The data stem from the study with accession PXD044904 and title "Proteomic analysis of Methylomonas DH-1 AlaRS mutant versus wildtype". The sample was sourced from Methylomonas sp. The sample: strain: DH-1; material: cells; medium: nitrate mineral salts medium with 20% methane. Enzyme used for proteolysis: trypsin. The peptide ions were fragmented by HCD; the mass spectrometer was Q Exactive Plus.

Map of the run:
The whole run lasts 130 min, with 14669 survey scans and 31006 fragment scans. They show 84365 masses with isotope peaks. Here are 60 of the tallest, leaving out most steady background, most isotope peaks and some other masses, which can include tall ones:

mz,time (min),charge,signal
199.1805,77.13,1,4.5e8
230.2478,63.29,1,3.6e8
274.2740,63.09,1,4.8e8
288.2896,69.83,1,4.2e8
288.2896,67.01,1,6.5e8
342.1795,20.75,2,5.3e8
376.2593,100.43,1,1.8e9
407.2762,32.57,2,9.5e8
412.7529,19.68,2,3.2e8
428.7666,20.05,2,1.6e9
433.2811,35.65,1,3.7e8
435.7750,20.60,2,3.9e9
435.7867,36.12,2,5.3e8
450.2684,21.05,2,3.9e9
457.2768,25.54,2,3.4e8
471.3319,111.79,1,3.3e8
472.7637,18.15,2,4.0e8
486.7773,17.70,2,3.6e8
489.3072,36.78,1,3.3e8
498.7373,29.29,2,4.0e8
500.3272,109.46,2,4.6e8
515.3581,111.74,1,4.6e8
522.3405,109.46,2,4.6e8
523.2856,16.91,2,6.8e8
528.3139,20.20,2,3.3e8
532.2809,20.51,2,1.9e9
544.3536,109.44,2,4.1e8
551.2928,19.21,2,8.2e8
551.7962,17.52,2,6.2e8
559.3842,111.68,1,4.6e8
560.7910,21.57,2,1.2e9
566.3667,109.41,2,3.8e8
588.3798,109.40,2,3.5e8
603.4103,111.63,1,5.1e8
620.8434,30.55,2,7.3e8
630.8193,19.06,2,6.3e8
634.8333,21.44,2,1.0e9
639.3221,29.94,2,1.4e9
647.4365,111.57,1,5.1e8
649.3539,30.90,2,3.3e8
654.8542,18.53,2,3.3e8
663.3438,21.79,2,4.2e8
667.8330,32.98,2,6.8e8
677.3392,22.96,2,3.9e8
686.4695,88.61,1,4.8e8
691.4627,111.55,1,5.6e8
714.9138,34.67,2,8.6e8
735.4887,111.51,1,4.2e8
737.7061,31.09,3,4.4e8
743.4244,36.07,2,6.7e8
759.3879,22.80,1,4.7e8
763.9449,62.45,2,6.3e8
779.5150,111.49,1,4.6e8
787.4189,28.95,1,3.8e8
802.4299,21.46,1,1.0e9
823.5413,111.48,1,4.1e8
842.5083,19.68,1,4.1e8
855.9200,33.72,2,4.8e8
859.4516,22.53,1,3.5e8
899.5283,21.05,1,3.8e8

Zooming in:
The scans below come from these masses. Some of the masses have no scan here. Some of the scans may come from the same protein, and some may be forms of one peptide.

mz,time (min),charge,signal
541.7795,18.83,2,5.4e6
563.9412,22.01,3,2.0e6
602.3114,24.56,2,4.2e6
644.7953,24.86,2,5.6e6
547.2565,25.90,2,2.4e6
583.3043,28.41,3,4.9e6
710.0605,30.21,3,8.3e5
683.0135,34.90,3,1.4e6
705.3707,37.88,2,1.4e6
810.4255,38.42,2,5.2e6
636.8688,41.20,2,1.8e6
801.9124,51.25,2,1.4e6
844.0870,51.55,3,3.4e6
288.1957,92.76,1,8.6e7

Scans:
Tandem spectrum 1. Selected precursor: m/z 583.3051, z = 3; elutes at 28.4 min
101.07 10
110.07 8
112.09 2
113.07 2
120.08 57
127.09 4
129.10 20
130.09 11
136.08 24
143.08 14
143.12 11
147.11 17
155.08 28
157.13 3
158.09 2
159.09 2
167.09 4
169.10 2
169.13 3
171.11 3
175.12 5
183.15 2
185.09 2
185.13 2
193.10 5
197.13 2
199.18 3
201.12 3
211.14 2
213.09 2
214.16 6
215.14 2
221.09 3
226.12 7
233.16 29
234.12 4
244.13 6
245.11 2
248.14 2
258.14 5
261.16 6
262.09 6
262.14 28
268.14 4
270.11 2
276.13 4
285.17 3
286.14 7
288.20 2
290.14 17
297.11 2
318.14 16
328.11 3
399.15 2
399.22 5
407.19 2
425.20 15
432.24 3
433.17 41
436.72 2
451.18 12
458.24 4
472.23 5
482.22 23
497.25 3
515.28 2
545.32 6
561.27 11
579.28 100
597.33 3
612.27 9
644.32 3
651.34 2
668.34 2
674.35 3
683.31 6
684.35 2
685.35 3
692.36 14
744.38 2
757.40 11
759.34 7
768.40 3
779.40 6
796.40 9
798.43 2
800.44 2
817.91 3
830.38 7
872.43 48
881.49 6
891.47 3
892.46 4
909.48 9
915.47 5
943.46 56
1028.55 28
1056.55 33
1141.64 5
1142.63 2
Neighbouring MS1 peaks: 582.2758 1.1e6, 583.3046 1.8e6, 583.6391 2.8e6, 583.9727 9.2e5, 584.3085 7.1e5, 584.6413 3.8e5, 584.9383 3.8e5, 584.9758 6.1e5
Top candidate: LFQRPDDAIIPGYDK [very high]
From: PPi-type phosphoenolpyruvate carboxykinase lobe 2 domain-containing protein (A1356_06190, A0AA91DF66, Methylomonas koyamae)
Peaks accounted for: imm(Q) (101.07) | imm(R-NH3) (112.09) | imm(F) (120.08) | PG-CO internal (127.09) | y1-H2O (129.10) | y1-NH3 (130.09) | imm(Y) (136.08) | y1 (147.11) | PG internal (155.08) | AI-CO internal (157.13) | IP-CO internal (183.15) | PD-CO internal (185.09) | AI internal (185.13) | GY-CO internal (193.10) | IP internal (211.14) | PD internal (213.09) | GY internal (221.09) | a2 (233.16) | y2-H2O (244.13) | y2-NH3 (245.11) | FQ-CO internal (248.14) | b2 (261.16) | y2 (262.14) | FQ internal (276.13) | QR internal (285.17) | y5 2+ (290.14) | PGY internal (318.14) | PDD internal (328.11) | PDDA internal (399.15) | y3-H2O (407.19) | y3 (425.20) | FQR internal (432.24) | PGYD internal (433.17) | b7 2+ (436.72) | b8 2+ (472.23) | y4 (482.22) | QRPD internal (497.25) | b4 (545.32) | y5-H2O (561.27) | y5 (579.28) | y6-H2O (674.35) | y6 (692.36) | y13 2+ (744.38) | b6 (757.40) | y14 2+ (817.91) | b7 (872.43) | a8 (915.47) | b8 (943.46) | a9 (1028.55) | b9 (1056.55)

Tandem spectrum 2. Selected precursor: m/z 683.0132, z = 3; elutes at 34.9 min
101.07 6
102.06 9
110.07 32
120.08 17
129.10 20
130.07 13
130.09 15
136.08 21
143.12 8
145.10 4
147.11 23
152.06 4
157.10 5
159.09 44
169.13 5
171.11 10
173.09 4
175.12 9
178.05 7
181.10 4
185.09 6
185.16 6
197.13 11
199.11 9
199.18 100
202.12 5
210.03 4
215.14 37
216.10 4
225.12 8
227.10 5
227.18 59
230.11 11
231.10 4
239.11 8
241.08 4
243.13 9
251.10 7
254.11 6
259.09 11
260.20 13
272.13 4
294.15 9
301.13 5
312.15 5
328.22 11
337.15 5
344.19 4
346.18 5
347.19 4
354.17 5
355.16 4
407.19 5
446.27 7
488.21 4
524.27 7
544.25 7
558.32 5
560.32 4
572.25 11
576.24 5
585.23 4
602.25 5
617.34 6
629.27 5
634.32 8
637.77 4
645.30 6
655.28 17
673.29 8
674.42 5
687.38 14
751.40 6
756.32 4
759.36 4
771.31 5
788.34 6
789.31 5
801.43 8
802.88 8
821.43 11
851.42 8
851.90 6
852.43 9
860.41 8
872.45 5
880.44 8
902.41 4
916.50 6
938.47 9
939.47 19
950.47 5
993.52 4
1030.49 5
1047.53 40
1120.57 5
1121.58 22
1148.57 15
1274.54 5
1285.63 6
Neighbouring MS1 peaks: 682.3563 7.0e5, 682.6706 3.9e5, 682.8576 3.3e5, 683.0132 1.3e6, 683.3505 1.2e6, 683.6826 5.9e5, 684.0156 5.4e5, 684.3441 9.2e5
Top candidate: LLTPSSYHTPEFNNWLK [very high]
From: PPi-type phosphoenolpyruvate carboxykinase lobe 2 domain-containing protein (A1356_06190, A0AA91DF66, Methylomonas koyamae)
Peaks accounted for: imm(E) (102.06) | imm(H) (110.07) | imm(F) (120.08) | y1-H2O (129.10) | y1-NH3 (130.09) | imm(Y) (136.08) | y1 (147.11) | PS-CO internal (157.10) | imm(W) (159.09) | TP-CO internal (171.11) | TP-H2O internal (181.10) | PS internal (185.09) | LT-H2O internal (197.13) | TP internal (199.11) | a2 (199.18) | LT internal (215.14) | PE internal (227.10) | b2 (227.18) | HT internal (239.11) | SY internal (251.10) | PSS-H2O internal (254.11) | y2 (260.20) | PSS internal (272.13) | YH internal (301.13) | b3 (328.22) | y3 (446.27) | PEFN internal (488.21) | y8 2+ (524.27) | y4 (560.32) | PSSYH internal (572.25) | PEFNN internal (602.25) | y10-H2O 2+ (634.32) | y12-H2O 2+ (759.36) | PEFNNW internal (788.34) | y13-H2O 2+ (802.88) | y6 (821.43) | y14-NH3 2+ (851.90) | y14 2+ (860.41) | y7 (950.47) | y8-NH3 (1030.49) | y8 (1047.53) | y9 (1148.57) | y10 (1285.63)

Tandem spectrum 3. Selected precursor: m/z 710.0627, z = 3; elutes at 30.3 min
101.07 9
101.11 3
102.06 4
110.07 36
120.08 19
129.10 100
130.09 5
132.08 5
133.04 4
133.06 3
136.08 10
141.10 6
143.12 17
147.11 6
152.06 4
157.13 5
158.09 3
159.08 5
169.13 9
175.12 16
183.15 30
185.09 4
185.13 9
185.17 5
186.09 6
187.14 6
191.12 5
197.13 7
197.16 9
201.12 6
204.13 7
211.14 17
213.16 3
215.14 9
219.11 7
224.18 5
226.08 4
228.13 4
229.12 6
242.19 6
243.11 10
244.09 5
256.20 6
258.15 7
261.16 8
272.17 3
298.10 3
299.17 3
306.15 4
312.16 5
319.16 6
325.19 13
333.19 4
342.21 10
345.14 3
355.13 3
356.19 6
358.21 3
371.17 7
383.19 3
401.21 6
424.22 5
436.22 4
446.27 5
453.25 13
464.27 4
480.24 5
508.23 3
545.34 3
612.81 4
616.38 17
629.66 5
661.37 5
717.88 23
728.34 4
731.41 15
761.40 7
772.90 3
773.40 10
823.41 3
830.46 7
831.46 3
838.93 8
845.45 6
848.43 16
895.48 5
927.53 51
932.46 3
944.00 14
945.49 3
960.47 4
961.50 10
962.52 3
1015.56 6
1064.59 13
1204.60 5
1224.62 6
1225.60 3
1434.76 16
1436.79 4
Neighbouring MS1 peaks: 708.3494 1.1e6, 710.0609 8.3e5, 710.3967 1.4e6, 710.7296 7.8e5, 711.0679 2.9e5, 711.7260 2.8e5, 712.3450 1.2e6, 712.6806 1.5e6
Top candidate: KIPLNQPLC[+57.0215]HPVDAVLTGR [very high]
From: PPi-type phosphoenolpyruvate carboxykinase lobe 2 domain-containing protein (A1356_06190, A0AA91DF66, Methylomonas koyamae)
Peaks accounted for: imm(Q) (101.07) | a1 (101.11) | imm(H) (110.07) | imm(C(cam)) (133.04) | y1-NH3 (158.09) | y1 (175.12) | b2-H2O (224.18) | b2 (242.19) | PVD internal (312.16) | PLN internal (325.19) | y3 (333.19) | LNQ internal (356.19) | PLC[+57.0215] internal (371.17) | PVDA internal (383.19) | y4 (446.27) | PLNQ internal (453.25) | y9 2+ (464.27) | y5 (545.34) | y11 2+ (612.81) | y6 (616.38) | y17 3+ (629.66) | y13 2+ (717.88) | y7 (731.41) | y14-H2O 2+ (772.90) | y14-NH3 2+ (773.40) | y15 2+ (838.93) | y16 2+ (895.48) | y9 (927.53) | y17 2+ (944.00) | b9 (1064.59) | y11 (1224.62) | y13 (1434.76)

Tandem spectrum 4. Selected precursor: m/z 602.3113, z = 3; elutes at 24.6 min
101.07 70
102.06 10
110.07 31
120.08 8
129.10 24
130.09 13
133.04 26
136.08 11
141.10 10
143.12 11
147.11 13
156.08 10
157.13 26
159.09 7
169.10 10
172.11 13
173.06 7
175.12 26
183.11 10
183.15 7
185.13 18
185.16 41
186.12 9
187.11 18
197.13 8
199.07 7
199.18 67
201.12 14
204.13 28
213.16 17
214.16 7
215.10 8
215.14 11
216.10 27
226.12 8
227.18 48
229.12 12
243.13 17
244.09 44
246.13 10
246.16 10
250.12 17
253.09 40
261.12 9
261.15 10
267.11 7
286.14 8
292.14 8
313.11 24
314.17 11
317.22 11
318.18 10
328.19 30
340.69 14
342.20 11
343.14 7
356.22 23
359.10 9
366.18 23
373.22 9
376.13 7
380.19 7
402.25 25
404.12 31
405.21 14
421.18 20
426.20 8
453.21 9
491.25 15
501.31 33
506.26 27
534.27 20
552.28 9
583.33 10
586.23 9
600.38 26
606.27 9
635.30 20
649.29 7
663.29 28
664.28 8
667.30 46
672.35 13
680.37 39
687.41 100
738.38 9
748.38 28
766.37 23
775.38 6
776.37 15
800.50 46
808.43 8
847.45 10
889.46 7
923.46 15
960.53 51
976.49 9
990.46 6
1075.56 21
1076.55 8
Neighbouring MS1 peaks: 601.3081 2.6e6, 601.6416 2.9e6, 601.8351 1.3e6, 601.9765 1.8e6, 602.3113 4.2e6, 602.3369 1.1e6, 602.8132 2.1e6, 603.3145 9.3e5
Top candidate: DHLSVDVIDGAPGHELK isolated at M+3 [very high]
From: PPi-type phosphoenolpyruvate carboxykinase lobe 2 domain-containing protein (A1356_06190, A0AA91DF66, Methylomonas koyamae)
Peaks accounted for: imm(E) (102.06) | imm(H) (110.07) | y1-H2O (129.10) | y1-NH3 (130.09) | y1 (147.11) | b2 (253.09) | y6 2+ (340.69) | b3 (366.18) | b4 (453.21) | b5-H2O (534.27) | b5 (552.28) | y5 (583.33) | b6-H2O (649.29) | b6 (667.30) | y6 (680.37) | a7 (738.38) | b7 (766.37) | y8 (808.43) | y9 (923.46)

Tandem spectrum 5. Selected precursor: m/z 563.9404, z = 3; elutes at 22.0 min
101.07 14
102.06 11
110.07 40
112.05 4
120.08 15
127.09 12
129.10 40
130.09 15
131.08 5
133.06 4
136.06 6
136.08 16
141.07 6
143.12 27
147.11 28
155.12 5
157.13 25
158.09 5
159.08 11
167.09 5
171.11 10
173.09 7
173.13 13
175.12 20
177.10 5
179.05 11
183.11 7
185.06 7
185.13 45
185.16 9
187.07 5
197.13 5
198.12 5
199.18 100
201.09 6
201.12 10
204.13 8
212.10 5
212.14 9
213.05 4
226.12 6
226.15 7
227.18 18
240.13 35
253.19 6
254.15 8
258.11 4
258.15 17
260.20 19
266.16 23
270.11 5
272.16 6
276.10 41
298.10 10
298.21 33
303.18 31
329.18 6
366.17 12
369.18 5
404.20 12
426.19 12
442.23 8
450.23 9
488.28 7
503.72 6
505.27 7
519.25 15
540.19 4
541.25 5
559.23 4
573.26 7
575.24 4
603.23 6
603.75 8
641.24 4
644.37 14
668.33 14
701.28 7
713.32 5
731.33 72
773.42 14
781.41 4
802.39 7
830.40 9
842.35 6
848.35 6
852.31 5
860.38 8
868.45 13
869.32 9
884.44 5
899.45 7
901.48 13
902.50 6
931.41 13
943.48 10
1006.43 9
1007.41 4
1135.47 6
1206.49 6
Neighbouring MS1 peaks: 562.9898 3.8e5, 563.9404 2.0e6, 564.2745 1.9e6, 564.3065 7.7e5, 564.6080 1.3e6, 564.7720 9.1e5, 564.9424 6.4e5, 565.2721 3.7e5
Top candidate: LIGTVAEGTFC[+57.0215]HKPC[+57.0215] [very high]
From: PPi-type phosphoenolpyruvate carboxykinase lobe 2 domain-containing protein (A1356_06190, A0AA91DF66, Methylomonas koyamae)
Peaks accounted for: imm(E) (102.06) | imm(H) (110.07) | imm(F) (120.08) | y1 (179.05) | a2 (199.18) | b2 (227.18) | GTV-H2O internal (240.13) | AEG internal (258.11) | GTV internal (258.15) | y2 (276.10) | GTVA internal (329.18) | y3 (404.20) | C[+57.0215]HK internal (426.19) | y8 2+ (503.72) | y4 (541.25) | y9-H2O 2+ (559.23) | FC[+57.0215]HK internal (573.26) | y10 2+ (603.75) | y5 (701.28) | y6 (848.35) | y8 (1006.43) | y9 (1135.47)

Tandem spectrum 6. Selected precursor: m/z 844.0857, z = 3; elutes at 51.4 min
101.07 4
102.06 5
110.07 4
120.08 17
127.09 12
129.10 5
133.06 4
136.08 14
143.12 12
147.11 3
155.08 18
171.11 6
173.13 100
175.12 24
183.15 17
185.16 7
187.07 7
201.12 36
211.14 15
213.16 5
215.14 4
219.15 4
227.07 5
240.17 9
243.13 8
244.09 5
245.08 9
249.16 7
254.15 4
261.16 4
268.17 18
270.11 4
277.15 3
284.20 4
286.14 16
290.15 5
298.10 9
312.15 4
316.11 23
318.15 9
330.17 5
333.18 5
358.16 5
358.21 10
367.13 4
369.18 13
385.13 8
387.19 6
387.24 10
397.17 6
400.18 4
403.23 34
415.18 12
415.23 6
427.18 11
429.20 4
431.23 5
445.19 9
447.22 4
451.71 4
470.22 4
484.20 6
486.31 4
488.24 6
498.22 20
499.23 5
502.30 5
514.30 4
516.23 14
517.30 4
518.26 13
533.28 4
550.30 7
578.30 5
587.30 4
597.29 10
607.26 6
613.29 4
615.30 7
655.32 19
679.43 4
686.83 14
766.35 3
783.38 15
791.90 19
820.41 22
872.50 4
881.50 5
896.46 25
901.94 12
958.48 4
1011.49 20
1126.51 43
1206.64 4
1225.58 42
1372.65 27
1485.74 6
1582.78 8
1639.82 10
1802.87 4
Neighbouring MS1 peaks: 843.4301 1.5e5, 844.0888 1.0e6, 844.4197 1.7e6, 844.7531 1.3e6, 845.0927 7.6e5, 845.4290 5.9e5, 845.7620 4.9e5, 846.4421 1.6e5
Top candidate: SIEDAVIYGPLFVDDLQHDLDR [very high]
From: PPi-type phosphoenolpyruvate carboxykinase lobe 2 domain-containing protein (A1356_06190, A0AA91DF66, Methylomonas koyamae)
Peaks accounted for: imm(Q) (101.07) | imm(E) (102.06) | imm(H) (110.07) | imm(F) (120.08) | GP-CO internal (127.09) | imm(Y) (136.08) | AV-CO internal (143.12) | GP internal (155.08) | AV internal (171.11) | a2 (173.13) | y1 (175.12) | PL-CO internal (183.15) | VI-CO internal (185.16) | DA internal (187.07) | b2 (201.12) | PL internal (211.14) | VI internal (213.16) | IE-CO internal (215.14) | ED-H2O internal (227.07) | IE internal (243.13) | ED internal (245.08) | IY-CO internal (249.16) | LF internal (261.16) | GPL internal (268.17) | IY internal (277.15) | AVI internal (284.20) | DAV internal (286.14) | y2 (290.15) | EDA-H2O internal (298.10) | b3-H2O (312.15) | EDA internal (316.11) | YGP internal (318.15) | b3 (330.17) | IED internal (358.16) | PLF internal (358.21) | y3 (403.23) | EDAV internal (415.18) | GPLF internal (415.23) | b4-H2O (427.18) | IEDA internal (429.20) | IYGP internal (431.23) | b4 (445.19) | a5 (488.24) | b5-H2O (498.22) | b5 (516.23) | y4 (518.26) | a6 (587.30) | b6-H2O (597.29) | y10 2+ (613.29) | b6 (615.30) | y5 (655.32) | y11 2+ (686.83) | y6-NH3 (766.35) | y6 (783.38) | y13 2+ (791.90) | y14 2+ (820.41) | y7 (896.46) | y15 2+ (901.94) | y16 2+ (958.48) | y8 (1011.49) | y9 (1126.51) | y10 (1225.58) | y11 (1372.65) | y12 (1485.74) | y13 (1582.78) | y14 (1639.82) | y15 (1802.87)

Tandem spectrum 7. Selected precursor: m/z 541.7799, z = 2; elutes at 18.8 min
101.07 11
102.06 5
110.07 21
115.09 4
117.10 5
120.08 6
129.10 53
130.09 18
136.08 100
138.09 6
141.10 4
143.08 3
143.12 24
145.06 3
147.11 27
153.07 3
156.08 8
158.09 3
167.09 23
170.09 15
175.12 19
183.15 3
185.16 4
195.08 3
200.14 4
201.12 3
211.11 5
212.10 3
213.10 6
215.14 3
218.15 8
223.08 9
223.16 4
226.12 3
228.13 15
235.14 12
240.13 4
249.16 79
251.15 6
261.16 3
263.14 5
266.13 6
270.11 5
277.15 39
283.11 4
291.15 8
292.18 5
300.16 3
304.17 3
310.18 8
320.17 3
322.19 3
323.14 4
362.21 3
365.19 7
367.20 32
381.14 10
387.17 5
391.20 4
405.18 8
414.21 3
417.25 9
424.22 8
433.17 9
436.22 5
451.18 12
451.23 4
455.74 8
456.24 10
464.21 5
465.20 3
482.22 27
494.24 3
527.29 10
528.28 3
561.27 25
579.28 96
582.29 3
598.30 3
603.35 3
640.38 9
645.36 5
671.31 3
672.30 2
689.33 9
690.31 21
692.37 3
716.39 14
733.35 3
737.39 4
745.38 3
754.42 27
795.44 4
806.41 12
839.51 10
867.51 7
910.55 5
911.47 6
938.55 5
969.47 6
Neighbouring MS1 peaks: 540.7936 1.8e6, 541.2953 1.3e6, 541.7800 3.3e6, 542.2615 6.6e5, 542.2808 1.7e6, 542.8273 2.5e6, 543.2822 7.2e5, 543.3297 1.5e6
Top candidate: IYVQPN[+0.9840]GYK [very high]
From: PPi-type phosphoenolpyruvate carboxykinase lobe 2 domain-containing protein (A1356_06190, A0AA91DF66, Methylomonas koyamae)
Peaks accounted for: imm(Q) (101.07) | y1-H2O (129.10) | y1-NH3 (130.09) | imm(Y) (136.08) | y1 (147.11) | VQ-CO internal (200.14) | QP internal (226.12) | VQ internal (228.13) | YV-CO internal (235.14) | a2 (249.16) | YV internal (263.14) | PN[+0.9840]G internal (270.11) | b2 (277.15) | y2 (310.18) | y3 (367.20) | YVQ internal (391.20) | PN[+0.9840]GY internal (433.17) | y4-H2O (464.21) | y4-NH3 (465.20) | y4 (482.22) | y5 (579.28) | y6-NH3 (690.31) | y7 (806.41) | y8 (969.47)

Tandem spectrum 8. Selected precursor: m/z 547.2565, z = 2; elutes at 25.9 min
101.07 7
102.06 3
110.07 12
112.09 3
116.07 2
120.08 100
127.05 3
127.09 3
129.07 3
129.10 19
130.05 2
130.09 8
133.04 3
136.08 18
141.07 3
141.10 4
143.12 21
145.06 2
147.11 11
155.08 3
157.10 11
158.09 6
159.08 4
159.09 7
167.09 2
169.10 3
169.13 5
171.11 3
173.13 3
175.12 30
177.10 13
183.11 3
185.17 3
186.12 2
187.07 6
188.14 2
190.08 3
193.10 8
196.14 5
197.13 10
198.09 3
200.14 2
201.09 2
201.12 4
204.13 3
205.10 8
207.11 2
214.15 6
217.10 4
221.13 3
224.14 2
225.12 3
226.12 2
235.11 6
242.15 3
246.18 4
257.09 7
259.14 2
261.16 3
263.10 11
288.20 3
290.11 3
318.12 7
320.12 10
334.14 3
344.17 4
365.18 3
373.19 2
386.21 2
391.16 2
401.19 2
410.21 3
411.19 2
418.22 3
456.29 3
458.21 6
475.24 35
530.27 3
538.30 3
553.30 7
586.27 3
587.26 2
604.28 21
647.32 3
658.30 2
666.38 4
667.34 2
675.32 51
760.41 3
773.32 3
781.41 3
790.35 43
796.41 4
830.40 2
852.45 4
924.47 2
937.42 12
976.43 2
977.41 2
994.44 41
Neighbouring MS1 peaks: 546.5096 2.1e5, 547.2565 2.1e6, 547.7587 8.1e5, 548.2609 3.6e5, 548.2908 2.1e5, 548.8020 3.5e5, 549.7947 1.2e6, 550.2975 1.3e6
Top candidate: VGFDAEGGWR [very high]
From: PPi-type phosphoenolpyruvate carboxykinase lobe 2 domain-containing protein (A1356_06190, A0AA91DF66, Methylomonas koyamae)
Peaks accounted for: imm(E) (102.06) | imm(R-NH3) (112.09) | imm(F) (120.08) | a2 (129.10) | b2 (157.10) | y1-NH3 (158.09) | DA-CO internal (159.08) | imm(W) (159.09) | y1 (175.12) | GF-CO internal (177.10) | DA internal (187.07) | AE internal (201.09) | GF internal (205.10) | FD-CO internal (235.11) | FD internal (263.10) | GFD internal (320.12) | FDA internal (334.14) | y2-NH3 (344.17) | GFDA internal (391.16) | y3 (418.22) | y4-NH3 (458.21) | y4 (475.24) | y5-H2O (586.27) | y5-NH3 (587.26) | y5 (604.28) | y6 (675.32) | y7-NH3 (773.32) | y7 (790.35) | y8 (937.42) | y9-H2O (976.43) | y9-NH3 (977.41) | y9 (994.44)

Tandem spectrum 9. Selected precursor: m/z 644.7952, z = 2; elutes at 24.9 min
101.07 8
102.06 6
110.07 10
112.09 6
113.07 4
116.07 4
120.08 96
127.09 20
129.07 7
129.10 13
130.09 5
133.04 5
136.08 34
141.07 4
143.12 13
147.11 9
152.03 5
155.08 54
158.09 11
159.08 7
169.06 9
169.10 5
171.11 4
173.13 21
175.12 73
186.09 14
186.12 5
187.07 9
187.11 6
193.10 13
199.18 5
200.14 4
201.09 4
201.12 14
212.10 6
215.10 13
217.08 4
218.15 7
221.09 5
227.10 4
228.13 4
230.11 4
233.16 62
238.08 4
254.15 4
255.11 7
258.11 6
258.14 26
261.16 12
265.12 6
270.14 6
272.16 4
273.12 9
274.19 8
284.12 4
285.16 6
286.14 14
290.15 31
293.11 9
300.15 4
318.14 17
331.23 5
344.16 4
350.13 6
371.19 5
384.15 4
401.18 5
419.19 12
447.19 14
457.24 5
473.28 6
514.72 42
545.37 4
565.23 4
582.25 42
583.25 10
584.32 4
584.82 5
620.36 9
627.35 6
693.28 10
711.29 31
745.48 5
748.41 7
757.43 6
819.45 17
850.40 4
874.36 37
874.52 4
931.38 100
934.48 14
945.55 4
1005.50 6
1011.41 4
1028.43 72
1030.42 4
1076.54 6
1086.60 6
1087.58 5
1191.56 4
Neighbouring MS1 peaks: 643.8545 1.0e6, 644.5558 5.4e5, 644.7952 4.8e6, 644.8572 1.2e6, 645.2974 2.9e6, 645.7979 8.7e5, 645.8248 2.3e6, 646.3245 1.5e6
Top candidate: FLPGYEYEDR [very high]
From: PPi-type phosphoenolpyruvate carboxykinase lobe 2 domain-containing protein (A1356_06190, A0AA91DF66, Methylomonas koyamae)
Peaks accounted for: imm(E) (102.06) | imm(R-NH3) (112.09) | imm(F) (120.08) | PG-CO internal (127.09) | imm(Y) (136.08) | PG internal (155.08) | y1-NH3 (158.09) | y1 (175.12) | GY-CO internal (193.10) | GY internal (221.09) | a2 (233.16) | b2 (261.16) | YE-CO internal (265.12) | y2-NH3 (273.12) | y2 (290.15) | YE internal (293.11) | PGY internal (318.14) | GYE internal (350.13) | y3-H2O (401.18) | y3 (419.19) | PGYE internal (447.19) | y8 2+ (514.72) | y4-NH3 (565.23) | y4 (582.25) | y5-H2O (693.28) | y5 (711.29) | y6 (874.36) | y7 (931.38) | y8-NH3 (1011.41) | y8 (1028.43)

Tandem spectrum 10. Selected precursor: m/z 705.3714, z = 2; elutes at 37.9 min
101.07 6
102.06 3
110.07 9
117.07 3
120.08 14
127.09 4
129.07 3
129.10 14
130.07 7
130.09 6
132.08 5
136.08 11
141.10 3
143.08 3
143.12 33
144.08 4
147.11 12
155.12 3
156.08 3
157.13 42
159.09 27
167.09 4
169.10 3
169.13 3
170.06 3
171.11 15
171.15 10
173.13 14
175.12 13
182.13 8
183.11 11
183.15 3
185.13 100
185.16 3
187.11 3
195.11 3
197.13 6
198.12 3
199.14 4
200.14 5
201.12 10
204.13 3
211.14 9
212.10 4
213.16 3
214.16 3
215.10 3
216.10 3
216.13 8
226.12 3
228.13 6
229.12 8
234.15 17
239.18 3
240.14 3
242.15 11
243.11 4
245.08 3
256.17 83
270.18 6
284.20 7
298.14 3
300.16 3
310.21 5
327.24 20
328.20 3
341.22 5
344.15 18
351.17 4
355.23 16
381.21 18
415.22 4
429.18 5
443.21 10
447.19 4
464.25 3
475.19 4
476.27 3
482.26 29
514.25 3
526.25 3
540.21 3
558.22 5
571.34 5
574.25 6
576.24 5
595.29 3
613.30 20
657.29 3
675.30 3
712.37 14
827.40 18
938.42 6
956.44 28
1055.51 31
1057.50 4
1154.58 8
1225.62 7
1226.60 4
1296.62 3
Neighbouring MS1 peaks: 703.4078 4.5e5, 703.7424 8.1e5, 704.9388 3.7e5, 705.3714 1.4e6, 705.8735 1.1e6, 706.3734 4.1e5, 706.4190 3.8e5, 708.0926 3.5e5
Top candidate: LAAVVEDVMTFSK [very high]
From: PPi-type phosphoenolpyruvate carboxykinase lobe 2 domain-containing protein (A1356_06190, A0AA91DF66, Methylomonas koyamae)
Peaks accounted for: imm(E) (102.06) | imm(F) (120.08) | y1-H2O (129.10) | y1-NH3 (130.09) | AA internal (143.08) | AV-CO internal (143.12) | y1 (147.11) | a2 (157.13) | AV internal (171.11) | VV-CO internal (171.15) | b2 (185.13) | DV-CO internal (187.11) | VV internal (199.14) | VE-CO internal (201.12) | DV internal (215.10) | y2-H2O (216.13) | VE internal (229.12) | y2 (234.15) | AAV internal (242.15) | ED internal (245.08) | b3 (256.17) | AVV internal (270.18) | a4 (327.24) | AAVV internal (341.22) | VED internal (344.15) | b4 (355.23) | y3 (381.21) | VVED internal (443.21) | DVMT internal (447.19) | y4-H2O (464.25) | EDVM internal (475.19) | y4 (482.26) | y5-H2O (595.29) | y5 (613.30) | y6 (712.37) | y7 (827.40) | y8-H2O (938.42) | y8 (956.44) | y9 (1055.51) | y10 (1154.58) | y11 (1225.62)

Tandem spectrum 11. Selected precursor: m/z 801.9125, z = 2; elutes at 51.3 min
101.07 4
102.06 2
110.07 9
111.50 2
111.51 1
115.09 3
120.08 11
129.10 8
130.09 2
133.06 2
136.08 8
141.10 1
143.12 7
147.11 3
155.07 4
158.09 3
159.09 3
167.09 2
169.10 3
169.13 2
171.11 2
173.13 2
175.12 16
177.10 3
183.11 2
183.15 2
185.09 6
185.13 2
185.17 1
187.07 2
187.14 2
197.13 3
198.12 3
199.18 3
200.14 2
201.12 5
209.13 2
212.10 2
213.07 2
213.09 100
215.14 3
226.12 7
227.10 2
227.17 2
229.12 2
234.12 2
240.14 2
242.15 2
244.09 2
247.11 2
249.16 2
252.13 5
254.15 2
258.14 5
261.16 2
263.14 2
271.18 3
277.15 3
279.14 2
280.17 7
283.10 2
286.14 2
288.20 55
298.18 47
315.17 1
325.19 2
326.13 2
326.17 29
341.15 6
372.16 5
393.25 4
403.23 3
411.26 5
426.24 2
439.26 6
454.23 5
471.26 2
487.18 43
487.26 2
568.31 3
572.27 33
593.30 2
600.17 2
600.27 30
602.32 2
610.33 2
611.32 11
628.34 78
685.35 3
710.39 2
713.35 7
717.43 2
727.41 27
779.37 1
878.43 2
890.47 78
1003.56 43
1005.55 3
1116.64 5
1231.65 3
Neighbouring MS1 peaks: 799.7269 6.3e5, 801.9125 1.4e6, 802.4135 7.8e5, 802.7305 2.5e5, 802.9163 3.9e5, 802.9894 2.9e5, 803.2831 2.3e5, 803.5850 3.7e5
Top candidate: [-17.0265]-QYPDIIYVPQDLR [very high]
From: PPi-type phosphoenolpyruvate carboxykinase lobe 2 domain-containing protein (A1356_06190, A0AA91DF66, Methylomonas koyamae)
Peaks accounted for: imm(Q) (101.07) | imm(Y) (136.08) | y1-NH3 (158.09) | VP-CO internal (169.13) | y1 (175.12) | PD-CO internal (185.09) | VP internal (197.13) | PQ-CO internal (198.12) | II-CO internal (199.18) | DI-CO internal (201.12) | PD internal (213.09) | PQ internal (226.12) | II internal (227.17) | DI internal (229.12) | QD internal (244.09) | a2 (247.11) | IY-CO internal (249.16) | YV internal (263.14) | y2-NH3 (271.18) | IY internal (277.15) | y2 (288.20) | VPQ internal (325.19) | PDI internal (326.17) | PQD internal (341.15) | b3 (372.16) | y3 (403.23) | PDII internal (439.26) | PQDL internal (454.23) | b4 (487.18) | a5 (572.27) | b5 (600.27) | PDIIY internal (602.32) | y5-H2O (610.33) | y5-NH3 (611.32) | y5 (628.34) | y6-NH3 (710.39) | b6 (713.35) | y6 (727.41) | y7 (890.47) | y8 (1003.56) | y9 (1116.64)

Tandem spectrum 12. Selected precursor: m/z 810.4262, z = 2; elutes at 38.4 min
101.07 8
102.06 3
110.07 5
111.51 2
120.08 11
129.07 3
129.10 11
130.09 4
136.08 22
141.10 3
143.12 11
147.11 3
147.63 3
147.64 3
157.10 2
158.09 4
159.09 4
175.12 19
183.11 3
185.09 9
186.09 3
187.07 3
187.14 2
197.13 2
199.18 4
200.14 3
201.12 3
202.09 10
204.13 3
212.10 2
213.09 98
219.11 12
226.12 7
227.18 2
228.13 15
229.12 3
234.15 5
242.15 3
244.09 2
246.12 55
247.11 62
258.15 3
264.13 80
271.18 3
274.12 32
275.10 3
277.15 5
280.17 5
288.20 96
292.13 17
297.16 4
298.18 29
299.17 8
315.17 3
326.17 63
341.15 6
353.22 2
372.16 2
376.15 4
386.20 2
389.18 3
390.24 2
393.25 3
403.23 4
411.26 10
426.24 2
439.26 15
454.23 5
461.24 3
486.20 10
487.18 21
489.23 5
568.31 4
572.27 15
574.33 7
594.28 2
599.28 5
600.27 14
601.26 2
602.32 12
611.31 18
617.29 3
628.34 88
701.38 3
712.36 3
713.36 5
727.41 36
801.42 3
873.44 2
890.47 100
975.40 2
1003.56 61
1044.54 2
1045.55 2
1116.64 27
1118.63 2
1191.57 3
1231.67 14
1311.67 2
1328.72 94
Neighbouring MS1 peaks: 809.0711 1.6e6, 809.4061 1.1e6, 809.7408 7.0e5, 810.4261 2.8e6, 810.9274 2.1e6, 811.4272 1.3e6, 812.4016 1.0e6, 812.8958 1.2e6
Compared with scan 11, the neutral mass is about 17.03 Da heavier. Recurring here: that scan's y1, y2, y3, y5, y6, y7, y8 and y9. Shifted by that mass: scan 11's b3 to 389.18, b5 to 617.29.
Top candidate: QYPDIIYVPQDLR [very high]
From: PPi-type phosphoenolpyruvate carboxykinase lobe 2 domain-containing protein (A1356_06190, A0AA91DF66, Methylomonas koyamae)
Peaks accounted for: a1 (101.07) | imm(Y) (136.08) | y1-NH3 (158.09) | y1 (175.12) | PD-CO internal (185.09) | VP internal (197.13) | II-CO internal (199.18) | DI-CO internal (201.12) | PD internal (213.09) | PQ internal (226.12) | II internal (227.18) | DI internal (229.12) | QD internal (244.09) | a2 (264.13) | y2-NH3 (271.18) | b2-H2O (274.12) | b2-NH3 (275.10) | IY internal (277.15) | y2 (288.20) | b2 (292.13) | PDI internal (326.17) | PQD internal (341.15) | b3-NH3 (372.16) | YPD internal (376.15) | y3-NH3 (386.20) | b3 (389.18) | IIY internal (390.24) | y3 (403.23) | PDII internal (439.26) | PQDL internal (454.23) | b4-H2O (486.20) | b4-NH3 (487.18) | YPDI internal (489.23) | b5-H2O (599.28) | b5-NH3 (600.27) | PDIIY internal (602.32) | y5-NH3 (611.31) | b5 (617.29) | y5 (628.34) | b6-H2O (712.36) | b6-NH3 (713.36) | y6 (727.41) | precursor-H2O 2+ (801.42) | y7 (890.47) | y8 (1003.56) | y9 (1116.64) | y10 (1231.67) | y11 (1328.72)

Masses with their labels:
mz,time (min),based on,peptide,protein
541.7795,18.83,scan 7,IYVQPN[+0.9840]GYK,PPi-type phosphoenolpyruvate carboxykinase lobe 2 domain-containing protein (A0AA91DF66)
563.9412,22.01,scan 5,LIGTVAEGTFC[+57.0215]HKPC[+57.0215],PPi-type phosphoenolpyruvate carboxykinase lobe 2 domain-containing protein (A0AA91DF66)
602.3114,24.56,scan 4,DHLSVDVIDGAPGHELK isolated at M+3,PPi-type phosphoenolpyruvate carboxykinase lobe 2 domain-containing protein (A0AA91DF66)
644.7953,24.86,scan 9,FLPGYEYEDR,PPi-type phosphoenolpyruvate carboxykinase lobe 2 domain-containing protein (A0AA91DF66)
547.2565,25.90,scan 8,VGFDAEGGWR,PPi-type phosphoenolpyruvate carboxykinase lobe 2 domain-containing protein (A0AA91DF66)
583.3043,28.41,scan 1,LFQRPDDAIIPGYDK,PPi-type phosphoenolpyruvate carboxykinase lobe 2 domain-containing protein (A0AA91DF66)
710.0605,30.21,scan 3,KIPLNQPLC[+57.0215]HPVDAVLTGR,PPi-type phosphoenolpyruvate carboxykinase lobe 2 domain-containing protein (A0AA91DF66)
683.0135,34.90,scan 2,LLTPSSYHTPEFNNWLK,PPi-type phosphoenolpyruvate carboxykinase lobe 2 domain-containing protein (A0AA91DF66)
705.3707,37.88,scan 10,LAAVVEDVMTFSK,PPi-type phosphoenolpyruvate carboxykinase lobe 2 domain-containing protein (A0AA91DF66)
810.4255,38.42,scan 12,QYPDIIYVPQDLR,PPi-type phosphoenolpyruvate carboxykinase lobe 2 domain-containing protein (A0AA91DF66)
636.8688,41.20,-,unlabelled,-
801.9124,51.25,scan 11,[-17.0265]-QYPDIIYVPQDLR,PPi-type phosphoenolpyruvate carboxykinase lobe 2 domain-containing protein (A0AA91DF66)
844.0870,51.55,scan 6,SIEDAVIYGPLFVDDLQHDLDR,PPi-type phosphoenolpyruvate carboxykinase lobe 2 domain-containing protein (A0AA91DF66)
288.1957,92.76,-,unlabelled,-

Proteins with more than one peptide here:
- Scans 1, 2, 3, 4, 5, 6, 7, 8, 9, 10, 11 and 12: 11 peptides of PPi-type phosphoenolpyruvate carboxykinase lobe 2 domain-containing protein (A1356_06190, A0AA91DF66, Methylomonas koyamae). These scans cover residues 414-426, 452-460, 474-488, 501-522, 535-544, 563-579, 606-622, 635-644, 698-712, 736-748 and 812-830 of its 1158 residues.